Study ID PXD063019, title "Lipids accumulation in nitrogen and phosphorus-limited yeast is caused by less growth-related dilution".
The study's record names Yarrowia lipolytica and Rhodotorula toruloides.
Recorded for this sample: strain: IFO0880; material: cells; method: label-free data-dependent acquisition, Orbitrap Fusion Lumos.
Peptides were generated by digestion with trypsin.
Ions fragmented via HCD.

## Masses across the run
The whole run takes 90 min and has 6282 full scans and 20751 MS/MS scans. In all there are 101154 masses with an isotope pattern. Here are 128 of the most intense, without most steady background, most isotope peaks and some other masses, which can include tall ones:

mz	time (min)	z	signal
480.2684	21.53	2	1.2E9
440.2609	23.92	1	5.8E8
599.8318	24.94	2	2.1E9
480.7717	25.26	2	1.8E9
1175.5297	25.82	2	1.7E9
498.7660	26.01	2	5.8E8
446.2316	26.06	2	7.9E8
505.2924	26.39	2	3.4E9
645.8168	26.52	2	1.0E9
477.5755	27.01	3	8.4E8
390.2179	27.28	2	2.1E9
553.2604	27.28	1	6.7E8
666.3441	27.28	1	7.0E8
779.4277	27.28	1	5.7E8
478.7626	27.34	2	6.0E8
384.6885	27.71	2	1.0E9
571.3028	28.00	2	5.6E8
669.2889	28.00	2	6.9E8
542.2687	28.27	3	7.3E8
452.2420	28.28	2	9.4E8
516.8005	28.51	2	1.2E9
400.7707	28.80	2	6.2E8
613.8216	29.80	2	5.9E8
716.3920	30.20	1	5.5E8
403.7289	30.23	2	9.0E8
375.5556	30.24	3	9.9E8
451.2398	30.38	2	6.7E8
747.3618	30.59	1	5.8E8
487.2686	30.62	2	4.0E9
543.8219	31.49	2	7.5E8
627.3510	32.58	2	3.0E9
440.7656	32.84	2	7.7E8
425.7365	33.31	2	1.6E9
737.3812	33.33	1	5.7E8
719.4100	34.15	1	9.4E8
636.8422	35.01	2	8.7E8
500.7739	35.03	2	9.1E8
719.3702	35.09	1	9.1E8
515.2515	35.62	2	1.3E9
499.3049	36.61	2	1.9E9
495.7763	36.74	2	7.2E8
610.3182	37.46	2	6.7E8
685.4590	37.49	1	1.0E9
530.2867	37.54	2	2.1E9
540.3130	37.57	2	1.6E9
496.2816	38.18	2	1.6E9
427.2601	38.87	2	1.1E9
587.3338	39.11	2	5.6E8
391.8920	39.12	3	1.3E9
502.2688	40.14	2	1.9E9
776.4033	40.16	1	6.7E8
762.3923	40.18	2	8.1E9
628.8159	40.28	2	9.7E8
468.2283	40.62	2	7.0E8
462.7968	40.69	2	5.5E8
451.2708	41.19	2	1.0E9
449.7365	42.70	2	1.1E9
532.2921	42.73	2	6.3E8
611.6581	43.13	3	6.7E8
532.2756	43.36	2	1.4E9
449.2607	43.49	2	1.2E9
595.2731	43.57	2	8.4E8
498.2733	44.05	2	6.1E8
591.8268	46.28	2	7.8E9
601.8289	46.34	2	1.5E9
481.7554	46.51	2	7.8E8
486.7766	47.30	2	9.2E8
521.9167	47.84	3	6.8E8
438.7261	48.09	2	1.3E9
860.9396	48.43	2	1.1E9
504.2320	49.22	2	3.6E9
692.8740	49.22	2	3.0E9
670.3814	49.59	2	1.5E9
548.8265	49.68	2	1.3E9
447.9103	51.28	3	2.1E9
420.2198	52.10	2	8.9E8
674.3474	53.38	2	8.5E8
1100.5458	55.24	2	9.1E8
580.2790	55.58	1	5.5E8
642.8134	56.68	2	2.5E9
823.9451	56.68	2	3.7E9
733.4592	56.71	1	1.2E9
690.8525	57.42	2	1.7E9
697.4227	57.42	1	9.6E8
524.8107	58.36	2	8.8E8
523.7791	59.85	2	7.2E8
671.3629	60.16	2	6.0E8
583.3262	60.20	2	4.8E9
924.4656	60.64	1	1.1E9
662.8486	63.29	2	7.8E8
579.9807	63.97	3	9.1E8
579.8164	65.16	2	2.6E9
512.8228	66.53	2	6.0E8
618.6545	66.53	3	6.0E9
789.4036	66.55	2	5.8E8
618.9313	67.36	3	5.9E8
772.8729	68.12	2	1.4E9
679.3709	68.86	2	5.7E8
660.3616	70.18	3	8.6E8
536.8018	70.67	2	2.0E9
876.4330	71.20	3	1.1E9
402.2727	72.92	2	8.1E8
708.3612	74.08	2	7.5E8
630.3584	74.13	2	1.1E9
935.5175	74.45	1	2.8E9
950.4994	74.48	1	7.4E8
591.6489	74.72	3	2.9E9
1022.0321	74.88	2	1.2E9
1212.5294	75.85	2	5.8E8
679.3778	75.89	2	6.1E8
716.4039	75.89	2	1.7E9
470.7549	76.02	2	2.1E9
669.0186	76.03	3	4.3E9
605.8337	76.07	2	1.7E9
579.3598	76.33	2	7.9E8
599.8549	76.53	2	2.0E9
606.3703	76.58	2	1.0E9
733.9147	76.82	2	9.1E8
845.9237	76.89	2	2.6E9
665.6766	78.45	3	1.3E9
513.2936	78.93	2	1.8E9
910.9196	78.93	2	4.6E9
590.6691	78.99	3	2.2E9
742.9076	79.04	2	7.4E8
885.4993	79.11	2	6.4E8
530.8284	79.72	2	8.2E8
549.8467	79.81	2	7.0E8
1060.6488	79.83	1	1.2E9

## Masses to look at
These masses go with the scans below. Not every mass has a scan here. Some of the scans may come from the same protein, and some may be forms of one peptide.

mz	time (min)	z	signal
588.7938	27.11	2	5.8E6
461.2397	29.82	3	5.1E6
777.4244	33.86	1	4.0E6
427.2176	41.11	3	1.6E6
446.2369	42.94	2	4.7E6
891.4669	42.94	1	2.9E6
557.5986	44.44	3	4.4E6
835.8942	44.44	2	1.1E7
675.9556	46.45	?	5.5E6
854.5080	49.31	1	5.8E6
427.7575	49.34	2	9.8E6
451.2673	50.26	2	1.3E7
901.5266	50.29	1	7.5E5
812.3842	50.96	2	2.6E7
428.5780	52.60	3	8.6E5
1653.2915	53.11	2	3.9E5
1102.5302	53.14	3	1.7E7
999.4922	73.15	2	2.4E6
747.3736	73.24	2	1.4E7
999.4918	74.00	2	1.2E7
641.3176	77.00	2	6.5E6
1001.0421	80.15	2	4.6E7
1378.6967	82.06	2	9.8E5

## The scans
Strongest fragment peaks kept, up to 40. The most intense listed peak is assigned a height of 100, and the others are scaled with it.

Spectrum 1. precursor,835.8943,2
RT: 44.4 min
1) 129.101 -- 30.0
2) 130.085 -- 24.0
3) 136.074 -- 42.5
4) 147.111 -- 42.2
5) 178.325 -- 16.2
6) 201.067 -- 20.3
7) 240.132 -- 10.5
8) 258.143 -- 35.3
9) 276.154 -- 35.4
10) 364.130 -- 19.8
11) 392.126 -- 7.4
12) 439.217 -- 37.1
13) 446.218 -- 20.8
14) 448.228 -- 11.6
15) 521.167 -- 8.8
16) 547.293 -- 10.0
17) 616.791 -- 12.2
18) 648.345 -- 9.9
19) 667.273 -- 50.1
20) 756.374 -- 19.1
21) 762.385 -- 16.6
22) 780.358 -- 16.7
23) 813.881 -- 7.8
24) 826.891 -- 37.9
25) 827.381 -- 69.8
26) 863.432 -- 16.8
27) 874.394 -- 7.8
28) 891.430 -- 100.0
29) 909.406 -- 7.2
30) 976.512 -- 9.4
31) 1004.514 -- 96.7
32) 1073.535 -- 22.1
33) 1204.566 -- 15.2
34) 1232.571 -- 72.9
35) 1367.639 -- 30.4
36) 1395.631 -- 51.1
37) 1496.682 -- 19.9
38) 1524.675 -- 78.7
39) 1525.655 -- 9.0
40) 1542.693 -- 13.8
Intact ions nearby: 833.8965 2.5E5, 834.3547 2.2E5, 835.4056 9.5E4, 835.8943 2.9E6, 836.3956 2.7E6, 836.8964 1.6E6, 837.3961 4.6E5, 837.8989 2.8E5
Ion assignments: 129.101 [y1-H2O], 130.085 [y1-NH3], 136.074 [immonium Y], 147.111 [y1], 258.143 [y2-H2O], 276.154 [y2], 364.130 [internal C[+125.0477]Y-CO], 392.126 [internal C[+125.0477]Y], 439.217 [y3], 446.218 [b7^2+], 448.228 [b3], 521.167 [internal C[+125.0477]YE], 547.293 [b4], 616.791 [b9^2+], 648.345 [b5], 667.273 [y4], 762.385 [b6], 780.358 [y5], 826.891 [p-H2O^2+], 827.381 [p-NH3^2+], 863.432 [a7], 874.394 [b7-NH3], 891.430 [b7], 909.406 [y6], 976.512 [a8], 1004.514 [b8], 1204.566 [a9], 1232.571 [b9], 1367.639 [a10], 1395.631 [b10], 1496.682 [a11], 1524.675 [b11]
Potential peptides:
#1 RYQVTNEIC[+125.0477]YEK, near certain, 99%
From: RNA helicase (AAT19DRAFT_11595, A0A2S9ZW09)

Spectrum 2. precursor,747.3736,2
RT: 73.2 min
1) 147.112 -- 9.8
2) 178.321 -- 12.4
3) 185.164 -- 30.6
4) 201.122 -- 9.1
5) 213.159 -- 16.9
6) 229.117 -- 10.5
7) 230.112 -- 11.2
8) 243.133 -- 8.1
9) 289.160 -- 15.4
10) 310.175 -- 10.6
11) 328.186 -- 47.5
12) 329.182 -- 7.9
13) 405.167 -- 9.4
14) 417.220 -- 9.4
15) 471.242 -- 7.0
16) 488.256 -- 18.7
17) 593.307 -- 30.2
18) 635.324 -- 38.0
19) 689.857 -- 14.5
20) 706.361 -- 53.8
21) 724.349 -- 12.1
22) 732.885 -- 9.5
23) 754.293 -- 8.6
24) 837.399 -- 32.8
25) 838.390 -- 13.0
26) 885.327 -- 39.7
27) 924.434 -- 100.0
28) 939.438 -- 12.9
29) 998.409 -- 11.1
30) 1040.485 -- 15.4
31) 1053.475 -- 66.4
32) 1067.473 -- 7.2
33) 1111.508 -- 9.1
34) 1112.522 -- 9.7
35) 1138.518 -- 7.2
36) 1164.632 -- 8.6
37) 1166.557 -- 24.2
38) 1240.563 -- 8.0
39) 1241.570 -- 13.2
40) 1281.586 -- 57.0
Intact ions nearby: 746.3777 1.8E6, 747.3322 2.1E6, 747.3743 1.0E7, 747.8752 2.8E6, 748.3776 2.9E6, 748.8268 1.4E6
Ion assignments: 185.164 [a2], 201.122 [internal LD-CO], 213.159 [b2], 229.117 [internal LD], 243.133 [internal LE], 289.160 [y3], 310.175 [b3-H2O], 328.186 [b3], 417.220 [y4], 471.242 [internal LDLE], 488.256 [y5], 635.324 [y6], 706.361 [y7], 837.399 [y8], 924.434 [y9], 1053.475 [y10], 1166.557 [y11], 1281.586 [y12]
Potential peptides:
#1 VLDLESMAFAQGGR, near certain, 99%
From: RNA helicase (AAT19DRAFT_11595, A0A2S9ZW09)

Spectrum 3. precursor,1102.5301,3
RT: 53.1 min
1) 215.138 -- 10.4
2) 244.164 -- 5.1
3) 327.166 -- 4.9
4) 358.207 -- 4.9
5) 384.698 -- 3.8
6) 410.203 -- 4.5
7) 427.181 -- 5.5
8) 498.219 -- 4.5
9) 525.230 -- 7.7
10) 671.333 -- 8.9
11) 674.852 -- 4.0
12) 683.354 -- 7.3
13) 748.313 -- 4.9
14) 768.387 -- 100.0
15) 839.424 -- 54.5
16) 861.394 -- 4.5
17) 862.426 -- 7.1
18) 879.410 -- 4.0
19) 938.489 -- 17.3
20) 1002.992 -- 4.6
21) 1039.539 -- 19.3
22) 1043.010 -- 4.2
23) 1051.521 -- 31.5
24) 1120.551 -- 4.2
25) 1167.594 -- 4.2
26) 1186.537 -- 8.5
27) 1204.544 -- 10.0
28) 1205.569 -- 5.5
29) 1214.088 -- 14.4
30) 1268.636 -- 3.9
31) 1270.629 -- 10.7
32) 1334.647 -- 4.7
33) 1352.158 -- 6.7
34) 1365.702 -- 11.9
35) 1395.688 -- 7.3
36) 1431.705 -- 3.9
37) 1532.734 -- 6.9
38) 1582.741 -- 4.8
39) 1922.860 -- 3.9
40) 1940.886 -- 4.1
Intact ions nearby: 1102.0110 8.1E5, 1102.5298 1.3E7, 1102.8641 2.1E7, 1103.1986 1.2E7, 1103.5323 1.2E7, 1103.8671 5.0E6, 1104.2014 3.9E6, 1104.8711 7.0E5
Ion assignments: 215.138 [a2], 244.164 [y2], 327.166 [y6-H2O^2+], 358.207 [y3], 384.698 [y7^2+], 427.181 [b4-H2O], 498.219 [b5-H2O], 525.230 [internal PPSEN], 671.333 [y6], 683.354 [y13^2+], 748.313 [b7-H2O], 768.387 [y7], 839.424 [y8], 861.394 [b8-H2O], 862.426 [y17^2+], 879.410 [b8], 938.489 [y9], 1002.992 [y20^2+], 1039.539 [y10], 1043.010 [y21-NH3^2+], 1051.521 [y21^2+], 1167.594 [y11], 1186.537 [b11-H2O], 1204.544 [b11], 1205.569 [y24-NH3^2+], 1214.088 [y24^2+], 1268.636 [y12], 1270.629 [y25^2+], 1352.158 [y26^2+], 1365.702 [y13], 1395.688 [y27^2+], 1582.741 [b15], 1922.860 [b19-H2O], 1940.886 [b19]
Potential peptides:
#1 ELSDASYLSTHPPPSPSSSPTQTVAPPSENPK, near certain, 99%
From: Pyridoxamine 5'-phosphate oxidase putative domain-containing protein (AAT19DRAFT_11086, A0A2S9ZX68)

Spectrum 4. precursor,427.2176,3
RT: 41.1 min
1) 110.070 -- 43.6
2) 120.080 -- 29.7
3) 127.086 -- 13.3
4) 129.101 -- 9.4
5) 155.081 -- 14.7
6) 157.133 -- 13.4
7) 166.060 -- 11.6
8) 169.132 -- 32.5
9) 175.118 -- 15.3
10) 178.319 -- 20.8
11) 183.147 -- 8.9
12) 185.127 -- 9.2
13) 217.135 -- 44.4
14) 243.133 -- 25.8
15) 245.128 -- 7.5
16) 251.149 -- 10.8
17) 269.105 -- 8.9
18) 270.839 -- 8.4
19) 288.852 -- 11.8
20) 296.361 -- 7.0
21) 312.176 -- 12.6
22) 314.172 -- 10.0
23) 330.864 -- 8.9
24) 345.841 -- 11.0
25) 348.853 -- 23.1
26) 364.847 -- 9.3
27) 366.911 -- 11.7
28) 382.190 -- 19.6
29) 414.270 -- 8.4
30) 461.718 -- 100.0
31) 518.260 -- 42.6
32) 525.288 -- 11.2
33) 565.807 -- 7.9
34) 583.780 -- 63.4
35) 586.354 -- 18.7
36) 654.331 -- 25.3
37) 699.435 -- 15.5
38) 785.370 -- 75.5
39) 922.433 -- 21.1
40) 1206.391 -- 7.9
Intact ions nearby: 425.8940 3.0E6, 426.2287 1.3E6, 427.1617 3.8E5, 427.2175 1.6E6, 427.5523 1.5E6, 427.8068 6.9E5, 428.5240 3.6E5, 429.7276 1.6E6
Ion assignments: 110.070 [immonium H], 175.118 [y1], 217.135 [a2], 245.128 [b2], 251.149 [internal IH], 269.105 [internal HM], 312.176 [y2], 345.841 [y8^3+], 382.190 [internal MIH], 461.718 [y7^2+], 518.260 [y8^2+], 525.288 [y4], 583.780 [y9^2+], 654.331 [y5], 785.370 [y6], 922.433 [y7]
Potential peptides:
#1 IMIHMENVHR, near certain, 99%
From: AP complex subunit beta (FGENESH: predicted gene_13.143, A0A0K3CP35)

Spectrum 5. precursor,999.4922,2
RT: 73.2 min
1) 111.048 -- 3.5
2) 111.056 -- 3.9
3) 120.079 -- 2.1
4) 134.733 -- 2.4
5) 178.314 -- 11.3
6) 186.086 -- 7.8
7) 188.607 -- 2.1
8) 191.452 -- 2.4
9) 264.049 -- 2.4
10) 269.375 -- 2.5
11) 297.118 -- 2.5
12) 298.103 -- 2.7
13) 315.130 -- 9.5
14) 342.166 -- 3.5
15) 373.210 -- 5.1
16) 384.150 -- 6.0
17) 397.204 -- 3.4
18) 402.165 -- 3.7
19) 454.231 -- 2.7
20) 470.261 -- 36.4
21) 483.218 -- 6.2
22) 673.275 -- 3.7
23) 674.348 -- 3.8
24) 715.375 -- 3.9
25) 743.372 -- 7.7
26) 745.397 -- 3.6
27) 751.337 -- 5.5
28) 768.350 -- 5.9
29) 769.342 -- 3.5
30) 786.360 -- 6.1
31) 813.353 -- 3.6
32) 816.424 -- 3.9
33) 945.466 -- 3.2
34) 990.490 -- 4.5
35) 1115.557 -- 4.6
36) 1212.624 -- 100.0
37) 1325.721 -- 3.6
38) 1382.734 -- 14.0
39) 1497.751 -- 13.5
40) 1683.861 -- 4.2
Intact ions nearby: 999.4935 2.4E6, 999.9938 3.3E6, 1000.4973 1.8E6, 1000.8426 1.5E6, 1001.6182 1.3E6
Ion assignments: 120.079 [immonium F], 186.086 [b2], 297.118 [b3-H2O], 298.103 [b3-NH3], 315.130 [b3], 373.210 [y3], 384.150 [b4-H2O], 402.165 [b4], 470.261 [y4], 483.218 [b5-H2O], 673.275 [b7], 674.348 [y6], 745.397 [y7], 768.350 [b8-H2O], 769.342 [b8-NH3], 786.360 [b8], 816.424 [y8], 945.466 [y9], 990.490 [p-H2O^2+], 1115.557 [y11], 1212.624 [y12], 1325.721 [y13], 1382.734 [y14], 1497.751 [y15], 1683.861 [y17]
Potential peptides:
#1 NAESVDGLPGLEAAGFPPEK, near certain, 99%
From: Pyridoxamine 5'-phosphate oxidase putative domain-containing protein (AAT19DRAFT_11086, A0A2S9ZX68)

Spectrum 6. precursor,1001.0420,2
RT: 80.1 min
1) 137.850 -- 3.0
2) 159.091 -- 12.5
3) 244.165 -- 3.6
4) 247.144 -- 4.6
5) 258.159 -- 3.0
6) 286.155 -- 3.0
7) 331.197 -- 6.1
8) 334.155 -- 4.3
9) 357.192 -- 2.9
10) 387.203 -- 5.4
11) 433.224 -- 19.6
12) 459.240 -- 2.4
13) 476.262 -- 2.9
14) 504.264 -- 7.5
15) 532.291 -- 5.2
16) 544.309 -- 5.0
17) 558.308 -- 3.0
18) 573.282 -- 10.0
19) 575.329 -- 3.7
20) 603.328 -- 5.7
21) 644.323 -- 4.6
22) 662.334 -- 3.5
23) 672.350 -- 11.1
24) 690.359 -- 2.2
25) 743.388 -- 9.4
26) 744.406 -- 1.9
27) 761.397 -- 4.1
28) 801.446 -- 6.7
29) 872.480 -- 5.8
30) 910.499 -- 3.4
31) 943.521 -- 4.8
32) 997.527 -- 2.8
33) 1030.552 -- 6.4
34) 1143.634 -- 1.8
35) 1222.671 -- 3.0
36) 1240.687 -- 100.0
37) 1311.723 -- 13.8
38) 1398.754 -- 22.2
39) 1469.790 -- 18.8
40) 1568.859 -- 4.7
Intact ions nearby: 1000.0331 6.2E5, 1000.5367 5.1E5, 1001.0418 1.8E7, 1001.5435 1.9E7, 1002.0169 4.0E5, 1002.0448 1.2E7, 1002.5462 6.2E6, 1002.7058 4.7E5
Ion assignments: 159.091 [immonium W], 244.165 [y2], 247.144 [b2], 258.159 [internal WV-CO], 286.155 [internal WV], 331.197 [y3], 334.155 [internal FW], 357.192 [internal WVA], 433.224 [b3], 504.264 [internal FWVA], 532.291 [b4], 544.309 [y5], 603.328 [b5], 672.350 [b6-H2O], 690.359 [b6], 743.388 [b7-H2O], 761.397 [b7], 801.446 [y8], 872.480 [y9], 943.521 [y10], 1030.552 [y11], 1143.634 [y12], 1222.671 [y13-H2O], 1240.687 [y13], 1311.723 [y14], 1398.754 [y15], 1469.790 [y16], 1568.859 [y17]
Potential peptides:
#1 VFWVASAPLSAAGTVNVSPK, near certain, 99%
From: Pyridoxamine 5'-phosphate oxidase putative domain-containing protein (AAT19DRAFT_11086, A0A2S9ZX68)

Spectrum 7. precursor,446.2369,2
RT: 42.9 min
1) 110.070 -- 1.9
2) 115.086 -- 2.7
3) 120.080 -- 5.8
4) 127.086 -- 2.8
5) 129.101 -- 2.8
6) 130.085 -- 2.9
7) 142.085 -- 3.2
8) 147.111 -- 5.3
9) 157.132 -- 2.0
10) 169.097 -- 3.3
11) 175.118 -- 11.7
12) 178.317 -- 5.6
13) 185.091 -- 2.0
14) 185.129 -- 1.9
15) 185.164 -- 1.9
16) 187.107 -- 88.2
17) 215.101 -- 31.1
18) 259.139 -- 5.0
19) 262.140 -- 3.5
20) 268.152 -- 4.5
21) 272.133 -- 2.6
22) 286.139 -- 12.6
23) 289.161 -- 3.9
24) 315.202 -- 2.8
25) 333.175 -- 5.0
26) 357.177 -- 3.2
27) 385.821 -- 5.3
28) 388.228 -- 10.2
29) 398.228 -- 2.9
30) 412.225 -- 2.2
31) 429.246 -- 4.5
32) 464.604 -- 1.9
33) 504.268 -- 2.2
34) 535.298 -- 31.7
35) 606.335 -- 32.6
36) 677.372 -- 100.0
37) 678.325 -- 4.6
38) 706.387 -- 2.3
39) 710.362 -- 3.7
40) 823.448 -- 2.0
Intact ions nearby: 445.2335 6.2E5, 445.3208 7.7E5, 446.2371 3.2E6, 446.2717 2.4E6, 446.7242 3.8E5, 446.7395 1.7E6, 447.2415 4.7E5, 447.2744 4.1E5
Ion assignments: 120.080 [immonium F], 175.118 [y1], 187.107 [a2], 215.101 [b2], 268.152 [y4^2+], 272.133 [y2-NH3], 286.139 [b3], 289.161 [y2], 357.177 [b4], 388.228 [y3], 535.298 [y4], 606.335 [y5], 677.372 [y6]
Potential peptides:
#1 DVAAFVNR, near certain, 99%
From: RNA helicase (AAT19DRAFT_11595, A0A2S9ZW09)

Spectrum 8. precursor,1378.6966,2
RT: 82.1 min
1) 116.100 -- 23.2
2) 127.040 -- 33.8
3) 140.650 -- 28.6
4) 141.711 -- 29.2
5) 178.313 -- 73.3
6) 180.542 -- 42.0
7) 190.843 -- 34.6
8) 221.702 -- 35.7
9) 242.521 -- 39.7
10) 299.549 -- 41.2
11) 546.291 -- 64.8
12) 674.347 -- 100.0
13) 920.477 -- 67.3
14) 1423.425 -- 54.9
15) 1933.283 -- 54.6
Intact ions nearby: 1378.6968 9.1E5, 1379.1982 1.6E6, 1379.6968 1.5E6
Ion assignments: 546.291 [y6], 674.347 [y8], 920.477 [y10]
Potential peptides:
#1 IQTQVFQALYTTNDNVFVGAPTGSGK, toss-up, 60%
From: RNA helicase (AAT19DRAFT_11595, A0A2S9ZW09), if the peptide is right

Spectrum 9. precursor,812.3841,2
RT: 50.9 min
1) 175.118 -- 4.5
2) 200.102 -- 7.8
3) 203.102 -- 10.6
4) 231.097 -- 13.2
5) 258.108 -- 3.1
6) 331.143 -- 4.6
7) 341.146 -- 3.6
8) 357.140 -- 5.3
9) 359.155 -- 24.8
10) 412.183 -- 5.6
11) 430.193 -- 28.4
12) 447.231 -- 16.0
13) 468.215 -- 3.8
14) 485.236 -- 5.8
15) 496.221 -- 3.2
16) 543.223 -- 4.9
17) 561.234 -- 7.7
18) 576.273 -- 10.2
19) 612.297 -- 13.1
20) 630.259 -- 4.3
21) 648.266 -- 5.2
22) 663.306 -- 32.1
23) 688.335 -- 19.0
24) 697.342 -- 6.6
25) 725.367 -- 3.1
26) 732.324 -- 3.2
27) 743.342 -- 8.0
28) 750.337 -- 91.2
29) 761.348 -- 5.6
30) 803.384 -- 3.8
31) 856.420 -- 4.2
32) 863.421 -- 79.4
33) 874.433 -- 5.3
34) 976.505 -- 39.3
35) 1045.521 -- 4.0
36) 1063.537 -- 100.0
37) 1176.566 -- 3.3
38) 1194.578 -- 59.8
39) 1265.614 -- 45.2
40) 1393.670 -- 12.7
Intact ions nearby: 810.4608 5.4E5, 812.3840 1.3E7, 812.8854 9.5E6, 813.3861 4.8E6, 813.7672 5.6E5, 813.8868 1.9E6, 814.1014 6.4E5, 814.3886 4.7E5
Ion assignments: 175.118 [y1], 200.102 [internal QA], 203.102 [a2], 231.097 [b2], 258.108 [internal EQ], 331.143 [internal QAM], 341.146 [b3-H2O], 359.155 [b3], 412.183 [b4-H2O], 430.193 [b4], 447.231 [y4], 543.223 [b5-H2O], 561.234 [b5], 576.273 [y5], 630.259 [b6-H2O], 648.266 [b6], 663.306 [y6], 688.335 [y13-H2O^2+], 697.342 [y13^2+], 732.324 [y7-H2O], 743.342 [b7-H2O], 750.337 [y7], 761.348 [b7], 803.384 [p-H2O^2+], 856.420 [b8-H2O], 863.421 [y8], 874.433 [b8], 976.505 [y9], 1045.521 [y10-H2O], 1063.537 [y10], 1176.566 [y11-H2O], 1194.578 [y11], 1265.614 [y12], 1393.670 [y13]
Potential peptides:
#1 TEQAMSLLSSEGNTR, near certain, 99%
From: RNA helicase (AAT19DRAFT_11595, A0A2S9ZW09)

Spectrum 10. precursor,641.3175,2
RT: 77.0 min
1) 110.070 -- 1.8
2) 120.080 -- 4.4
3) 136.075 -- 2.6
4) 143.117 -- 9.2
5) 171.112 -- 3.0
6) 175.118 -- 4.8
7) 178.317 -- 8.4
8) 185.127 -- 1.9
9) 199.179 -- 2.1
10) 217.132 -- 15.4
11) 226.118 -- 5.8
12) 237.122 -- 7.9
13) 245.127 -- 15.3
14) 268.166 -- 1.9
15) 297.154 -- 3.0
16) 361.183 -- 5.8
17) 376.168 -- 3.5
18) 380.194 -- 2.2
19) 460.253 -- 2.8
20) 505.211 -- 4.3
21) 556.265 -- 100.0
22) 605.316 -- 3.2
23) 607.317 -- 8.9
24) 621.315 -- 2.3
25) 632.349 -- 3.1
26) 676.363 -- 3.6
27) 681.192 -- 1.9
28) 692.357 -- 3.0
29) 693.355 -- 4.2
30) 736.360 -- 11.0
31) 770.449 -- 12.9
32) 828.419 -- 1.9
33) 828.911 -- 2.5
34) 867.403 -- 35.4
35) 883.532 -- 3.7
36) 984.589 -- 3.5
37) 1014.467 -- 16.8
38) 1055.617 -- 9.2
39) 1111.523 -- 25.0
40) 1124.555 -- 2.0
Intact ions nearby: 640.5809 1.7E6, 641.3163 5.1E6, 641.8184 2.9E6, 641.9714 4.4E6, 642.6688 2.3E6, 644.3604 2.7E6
Ion assignments: 120.080 [immonium F], 143.117 [a2], 171.112 [b2], 175.118 [y1], 217.132 [internal PF-CO], 245.127 [internal PF], 268.166 [b3], 361.183 [y3], 376.168 [internal PFM], 460.253 [y4], 505.211 [internal PFME], 556.265 [y9^2+], 607.317 [y5], 736.360 [y6], 867.403 [y7], 1014.467 [y8], 1111.523 [y9]
Potential peptides:
#1 AVPFMEFVGER, near certain, 99%
From: Pyridoxamine 5'-phosphate oxidase putative domain-containing protein (AAT19DRAFT_11086, A0A2S9ZX68)

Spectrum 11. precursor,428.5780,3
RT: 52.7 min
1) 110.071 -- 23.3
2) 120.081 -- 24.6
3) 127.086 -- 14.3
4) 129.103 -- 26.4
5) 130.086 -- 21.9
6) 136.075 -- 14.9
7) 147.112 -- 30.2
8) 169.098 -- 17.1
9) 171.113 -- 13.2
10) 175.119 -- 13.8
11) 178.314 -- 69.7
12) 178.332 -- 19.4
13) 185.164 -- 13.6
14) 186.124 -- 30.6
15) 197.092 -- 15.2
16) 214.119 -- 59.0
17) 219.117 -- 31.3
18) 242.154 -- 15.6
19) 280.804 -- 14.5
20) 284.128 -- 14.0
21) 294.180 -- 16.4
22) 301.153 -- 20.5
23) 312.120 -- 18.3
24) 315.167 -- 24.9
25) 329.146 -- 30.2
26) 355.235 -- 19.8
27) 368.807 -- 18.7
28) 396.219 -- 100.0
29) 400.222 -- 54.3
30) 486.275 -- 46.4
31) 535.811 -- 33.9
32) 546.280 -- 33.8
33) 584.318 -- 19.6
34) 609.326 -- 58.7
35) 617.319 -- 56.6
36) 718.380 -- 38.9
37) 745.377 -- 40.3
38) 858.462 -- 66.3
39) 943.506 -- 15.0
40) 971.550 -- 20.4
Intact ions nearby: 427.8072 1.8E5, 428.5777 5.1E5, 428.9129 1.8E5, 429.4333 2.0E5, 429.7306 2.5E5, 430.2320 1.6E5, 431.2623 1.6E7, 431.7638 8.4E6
Ion assignments: 110.071 [immonium H], 120.081 [immonium F], 175.119 [y1], 186.124 [a2], 197.092 [b2-NH3], 214.119 [b2], 355.235 [internal LLQ], 486.275 [y8^2+], 535.811 [y9^2+], 546.280 [y4], 584.318 [y10-NH3^2+], 617.319 [y5], 745.377 [y6], 858.462 [y7], 971.550 [y8]
Potential peptides:
#1 VNVLLQAHFSR, near certain, 99%
From: RNA helicase (AAT19DRAFT_11595, A0A2S9ZW09)

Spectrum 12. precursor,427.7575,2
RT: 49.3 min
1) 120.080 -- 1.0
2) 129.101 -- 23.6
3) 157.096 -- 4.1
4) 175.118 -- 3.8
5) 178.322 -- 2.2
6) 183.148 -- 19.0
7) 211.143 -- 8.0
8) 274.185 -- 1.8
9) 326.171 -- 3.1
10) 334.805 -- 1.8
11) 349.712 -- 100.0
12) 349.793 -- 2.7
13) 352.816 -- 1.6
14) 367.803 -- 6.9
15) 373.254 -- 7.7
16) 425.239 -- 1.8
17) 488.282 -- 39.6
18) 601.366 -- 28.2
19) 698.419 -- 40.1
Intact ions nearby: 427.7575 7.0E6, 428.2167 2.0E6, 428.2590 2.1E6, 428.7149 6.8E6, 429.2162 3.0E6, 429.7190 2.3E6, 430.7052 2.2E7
Ion assignments: 129.101 [a2], 157.096 [b2], 175.118 [y1], 183.148 [internal PL-CO], 211.143 [internal PL], 274.185 [y2], 326.171 [internal PLD], 349.712 [y6^2+], 373.254 [y3], 425.239 [internal VPLD], 488.282 [y4], 601.366 [y5], 698.419 [y6]
Potential peptides:
#1 GVPLDVVR, near certain, 99%
From: RNA helicase (AAT19DRAFT_11595, A0A2S9ZW09)

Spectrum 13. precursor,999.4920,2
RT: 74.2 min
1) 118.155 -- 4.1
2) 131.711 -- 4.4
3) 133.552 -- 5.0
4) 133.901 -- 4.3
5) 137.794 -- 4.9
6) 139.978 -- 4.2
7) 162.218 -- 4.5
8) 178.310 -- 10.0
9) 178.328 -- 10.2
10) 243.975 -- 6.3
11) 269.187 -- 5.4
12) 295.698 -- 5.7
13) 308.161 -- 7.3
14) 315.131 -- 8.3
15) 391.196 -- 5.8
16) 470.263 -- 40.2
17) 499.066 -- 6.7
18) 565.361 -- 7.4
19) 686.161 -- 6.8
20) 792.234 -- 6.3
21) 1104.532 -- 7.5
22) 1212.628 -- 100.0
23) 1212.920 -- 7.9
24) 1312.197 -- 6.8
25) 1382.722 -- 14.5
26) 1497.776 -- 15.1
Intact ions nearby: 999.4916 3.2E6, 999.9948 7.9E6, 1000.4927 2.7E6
The same precursor as scan 5. Recurring here: scan 5's b3, y4, y12 and y15.
Ion assignments: 315.131 [b3], 470.263 [y4], 1212.628 [y12], 1497.776 [y15]
Potential peptides:
#1 NAESVDGLPGLEAAGFPPEK, very likely, 90%
From: Pyridoxamine 5'-phosphate oxidase putative domain-containing protein (AAT19DRAFT_11086, A0A2S9ZX68)

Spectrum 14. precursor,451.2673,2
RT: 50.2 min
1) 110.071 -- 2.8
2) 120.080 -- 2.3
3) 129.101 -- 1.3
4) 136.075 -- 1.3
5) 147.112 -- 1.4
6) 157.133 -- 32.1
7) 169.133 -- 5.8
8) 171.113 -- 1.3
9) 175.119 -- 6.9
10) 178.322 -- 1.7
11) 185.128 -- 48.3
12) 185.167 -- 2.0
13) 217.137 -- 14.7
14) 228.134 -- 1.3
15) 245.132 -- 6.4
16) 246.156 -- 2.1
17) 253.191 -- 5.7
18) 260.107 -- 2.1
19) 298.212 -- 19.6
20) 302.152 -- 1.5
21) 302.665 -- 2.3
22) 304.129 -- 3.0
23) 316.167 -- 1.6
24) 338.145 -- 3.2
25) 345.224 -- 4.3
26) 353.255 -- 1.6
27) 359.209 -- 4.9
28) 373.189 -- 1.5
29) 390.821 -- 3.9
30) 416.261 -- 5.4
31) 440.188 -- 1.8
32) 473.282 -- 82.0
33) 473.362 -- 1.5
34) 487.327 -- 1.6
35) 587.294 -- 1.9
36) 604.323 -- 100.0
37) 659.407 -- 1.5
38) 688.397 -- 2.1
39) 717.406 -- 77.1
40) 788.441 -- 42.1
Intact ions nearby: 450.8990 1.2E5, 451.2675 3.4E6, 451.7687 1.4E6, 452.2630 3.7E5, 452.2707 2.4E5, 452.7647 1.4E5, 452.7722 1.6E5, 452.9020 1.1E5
Ion assignments: 157.133 [a2], 171.113 [internal AV], 175.119 [y1], 185.128 [b2], 217.137 [internal IM-CO], 228.134 [internal GAV], 245.132 [internal IM], 246.156 [y2], 260.107 [internal MGA], 298.212 [b3], 302.152 [internal IMG], 302.665 [y6^2+], 316.167 [internal AIM], 345.224 [y3], 359.209 [y7^2+], 373.189 [internal AIMG], 416.261 [y4], 473.282 [y5], 587.294 [y6-NH3], 604.323 [y6], 717.406 [y7], 788.441 [y8]
Potential peptides:
#1 IAIMGAVAR, near certain, 99%
From: AP complex subunit beta (FGENESH: predicted gene_13.143, A0A0K3CP35)

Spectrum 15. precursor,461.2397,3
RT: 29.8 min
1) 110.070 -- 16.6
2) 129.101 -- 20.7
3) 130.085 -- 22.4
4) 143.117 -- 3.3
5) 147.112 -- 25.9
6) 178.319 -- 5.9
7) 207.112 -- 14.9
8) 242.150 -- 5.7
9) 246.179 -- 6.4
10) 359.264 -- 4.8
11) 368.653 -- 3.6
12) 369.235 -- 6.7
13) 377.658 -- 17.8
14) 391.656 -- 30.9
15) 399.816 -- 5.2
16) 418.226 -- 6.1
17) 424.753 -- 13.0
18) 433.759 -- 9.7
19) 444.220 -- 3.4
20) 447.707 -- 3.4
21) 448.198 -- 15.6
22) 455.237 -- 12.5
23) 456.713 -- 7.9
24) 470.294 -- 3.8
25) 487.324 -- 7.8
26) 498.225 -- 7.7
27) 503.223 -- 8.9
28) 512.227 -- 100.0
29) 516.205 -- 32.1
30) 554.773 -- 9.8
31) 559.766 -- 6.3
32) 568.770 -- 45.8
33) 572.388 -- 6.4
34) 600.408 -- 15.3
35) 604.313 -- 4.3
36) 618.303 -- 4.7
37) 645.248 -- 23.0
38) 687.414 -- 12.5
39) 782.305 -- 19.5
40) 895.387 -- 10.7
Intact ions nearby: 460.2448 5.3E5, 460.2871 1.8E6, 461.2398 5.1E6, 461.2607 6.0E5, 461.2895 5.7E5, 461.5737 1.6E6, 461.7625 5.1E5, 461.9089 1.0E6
Ion assignments: 110.070 [immonium H], 129.101 [y1-H2O], 130.085 [y1-NH3], 147.112 [y1], 242.150 [internal IQ], 246.179 [y2], 359.264 [y3], 369.235 [y6^2+], 391.656 [b6^2+], 418.226 [y10^3+], 424.753 [y7-H2O^2+], 433.759 [y7^2+], 448.198 [b7^2+], 455.237 [p-H2O^3+], 470.294 [y4-NH3], 487.324 [y4], 503.223 [b8-H2O^2+], 512.227 [b8^2+], 516.205 [b4], 559.766 [b9-H2O^2+], 568.770 [b9^2+], 600.408 [y5], 618.303 [b10^2+], 645.248 [b5], 782.305 [b6], 895.387 [b7]
Potential peptides:
#1 ERN[+0.9840]DEHIQLVK, very likely, 95%
From: BY PROTMAP: gi|342321713|gb|EGU13645.1| Salivary gland secretion 1 [Rhodotorula glutinis ATCC 204091] (FGENESH: predicted gene_3.543, A0A0K3CGB1)

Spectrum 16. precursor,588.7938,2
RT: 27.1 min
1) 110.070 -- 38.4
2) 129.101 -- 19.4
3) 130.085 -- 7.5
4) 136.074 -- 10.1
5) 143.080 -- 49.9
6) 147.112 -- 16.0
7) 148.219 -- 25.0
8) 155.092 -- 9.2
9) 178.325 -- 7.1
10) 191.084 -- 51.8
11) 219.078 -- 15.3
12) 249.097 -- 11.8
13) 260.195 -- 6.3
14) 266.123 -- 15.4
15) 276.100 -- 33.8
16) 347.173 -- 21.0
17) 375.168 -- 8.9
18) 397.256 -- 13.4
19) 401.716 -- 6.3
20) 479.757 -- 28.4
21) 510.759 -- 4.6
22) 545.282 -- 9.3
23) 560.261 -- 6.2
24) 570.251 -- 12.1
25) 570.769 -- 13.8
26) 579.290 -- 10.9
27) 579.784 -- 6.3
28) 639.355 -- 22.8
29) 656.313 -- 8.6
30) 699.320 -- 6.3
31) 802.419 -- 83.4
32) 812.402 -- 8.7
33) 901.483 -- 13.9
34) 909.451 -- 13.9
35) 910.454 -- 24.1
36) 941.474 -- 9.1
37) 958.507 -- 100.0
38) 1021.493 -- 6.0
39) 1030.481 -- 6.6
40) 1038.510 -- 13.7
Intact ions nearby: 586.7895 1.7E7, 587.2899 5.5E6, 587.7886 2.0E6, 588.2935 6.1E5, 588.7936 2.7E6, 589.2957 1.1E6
Ion assignments: 110.070 [immonium H], 129.101 [y1-H2O], 130.085 [y1-NH3], 136.074 [immonium Y], 147.112 [y1], 191.084 [a2], 219.078 [b2], 260.195 [y2], 266.123 [internal QH], 276.100 [b3], 347.173 [a4], 375.168 [b4], 397.256 [y3], 401.716 [y6^2+], 479.757 [y8^2+], 545.282 [y9^2+], 579.784 [p-H2O^2+], 639.355 [y5], 802.419 [y6], 901.483 [y7], 941.474 [y8-NH3], 958.507 [y8], 1030.481 [b9]
Potential peptides:
#1 SMGVYNQHLK, near certain, 99%
From: RNA helicase (AAT19DRAFT_11595, A0A2S9ZW09)

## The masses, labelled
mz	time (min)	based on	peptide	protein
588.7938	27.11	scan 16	SMGVYNQHLK	RNA helicase (A0A2S9ZW09)
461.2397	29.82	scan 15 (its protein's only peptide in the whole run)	ERN[+0.9840]DEHIQLVK	BY PROTMAP: gi|342321713|gb|EGU13645.1| Salivary gland secretion 1 [Rhodotorula glutinis ATCC 204091] (A0A0K3CGB1) (rests on one peptide)
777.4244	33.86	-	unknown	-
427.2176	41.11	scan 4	IMIHMENVHR	AP complex subunit beta (A0A0K3CP35)
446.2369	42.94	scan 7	DVAAFVNR	RNA helicase (A0A2S9ZW09)
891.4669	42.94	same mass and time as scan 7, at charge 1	DVAAFVNR	RNA helicase (A0A2S9ZW09)
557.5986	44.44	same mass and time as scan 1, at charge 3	RYQVTNEIC[+125.0477]YEK	RNA helicase (A0A2S9ZW09)
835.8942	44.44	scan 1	RYQVTNEIC[+125.0477]YEK	RNA helicase (A0A2S9ZW09)
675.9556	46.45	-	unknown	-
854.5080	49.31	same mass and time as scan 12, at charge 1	GVPLDVVR	RNA helicase (A0A2S9ZW09)
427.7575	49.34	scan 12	GVPLDVVR	RNA helicase (A0A2S9ZW09)
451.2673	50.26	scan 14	IAIMGAVAR	AP complex subunit beta (A0A0K3CP35)
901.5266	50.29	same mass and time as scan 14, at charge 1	IAIMGAVAR	AP complex subunit beta (A0A0K3CP35)
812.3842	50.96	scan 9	TEQAMSLLSSEGNTR	RNA helicase (A0A2S9ZW09)
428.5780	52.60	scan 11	VNVLLQAHFSR	RNA helicase (A0A2S9ZW09)
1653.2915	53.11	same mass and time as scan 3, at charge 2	ELSDASYLSTHPPPSPSSSPTQTVAPPSENPK	Pyridoxamine 5'-phosphate oxidase putative domain-containing protein (A0A2S9ZX68)
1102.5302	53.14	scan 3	ELSDASYLSTHPPPSPSSSPTQTVAPPSENPK	Pyridoxamine 5'-phosphate oxidase putative domain-containing protein (A0A2S9ZX68)
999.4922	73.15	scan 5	NAESVDGLPGLEAAGFPPEK	Pyridoxamine 5'-phosphate oxidase putative domain-containing protein (A0A2S9ZX68)
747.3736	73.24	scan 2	VLDLESMAFAQGGR	RNA helicase (A0A2S9ZW09)
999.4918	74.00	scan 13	NAESVDGLPGLEAAGFPPEK	Pyridoxamine 5'-phosphate oxidase putative domain-containing protein (A0A2S9ZX68)
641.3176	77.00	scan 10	AVPFMEFVGER	Pyridoxamine 5'-phosphate oxidase putative domain-containing protein (A0A2S9ZX68)
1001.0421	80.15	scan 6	VFWVASAPLSAAGTVNVSPK	Pyridoxamine 5'-phosphate oxidase putative domain-containing protein (A0A2S9ZX68)
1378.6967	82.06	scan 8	IQTQVFQALYTTNDNVFVGAPTGSGK (uncertain)	RNA helicase (A0A2S9ZW09), if the peptide is right

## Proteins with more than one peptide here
- Scans 1, 2, 7, 9, 11, 12 and 16: 7 peptides of RNA helicase (AAT19DRAFT_11595, A0A2S9ZW09). These scans cover residues 332-346, 451-464, 743-754, 1040-1049, 1177-1184, 1939-1949 and 2053-2060 of its 2195 residues. Scan 8 may belong here too.
- Scans 3, 5, 6, 10 and 13: 4 peptides of Pyridoxamine 5'-phosphate oxidase putative domain-containing protein (AAT19DRAFT_11086, A0A2S9ZX68). These scans cover residues 21-40, 143-153, 164-195 and 205-224 of its 297 residues.
- Scans 4 and 14: 2 peptides of AP complex subunit beta (FGENESH: predicted gene_13.143, A0A0K3CP35). These scans cover residues 220-228 and 263-272 of its 709 residues.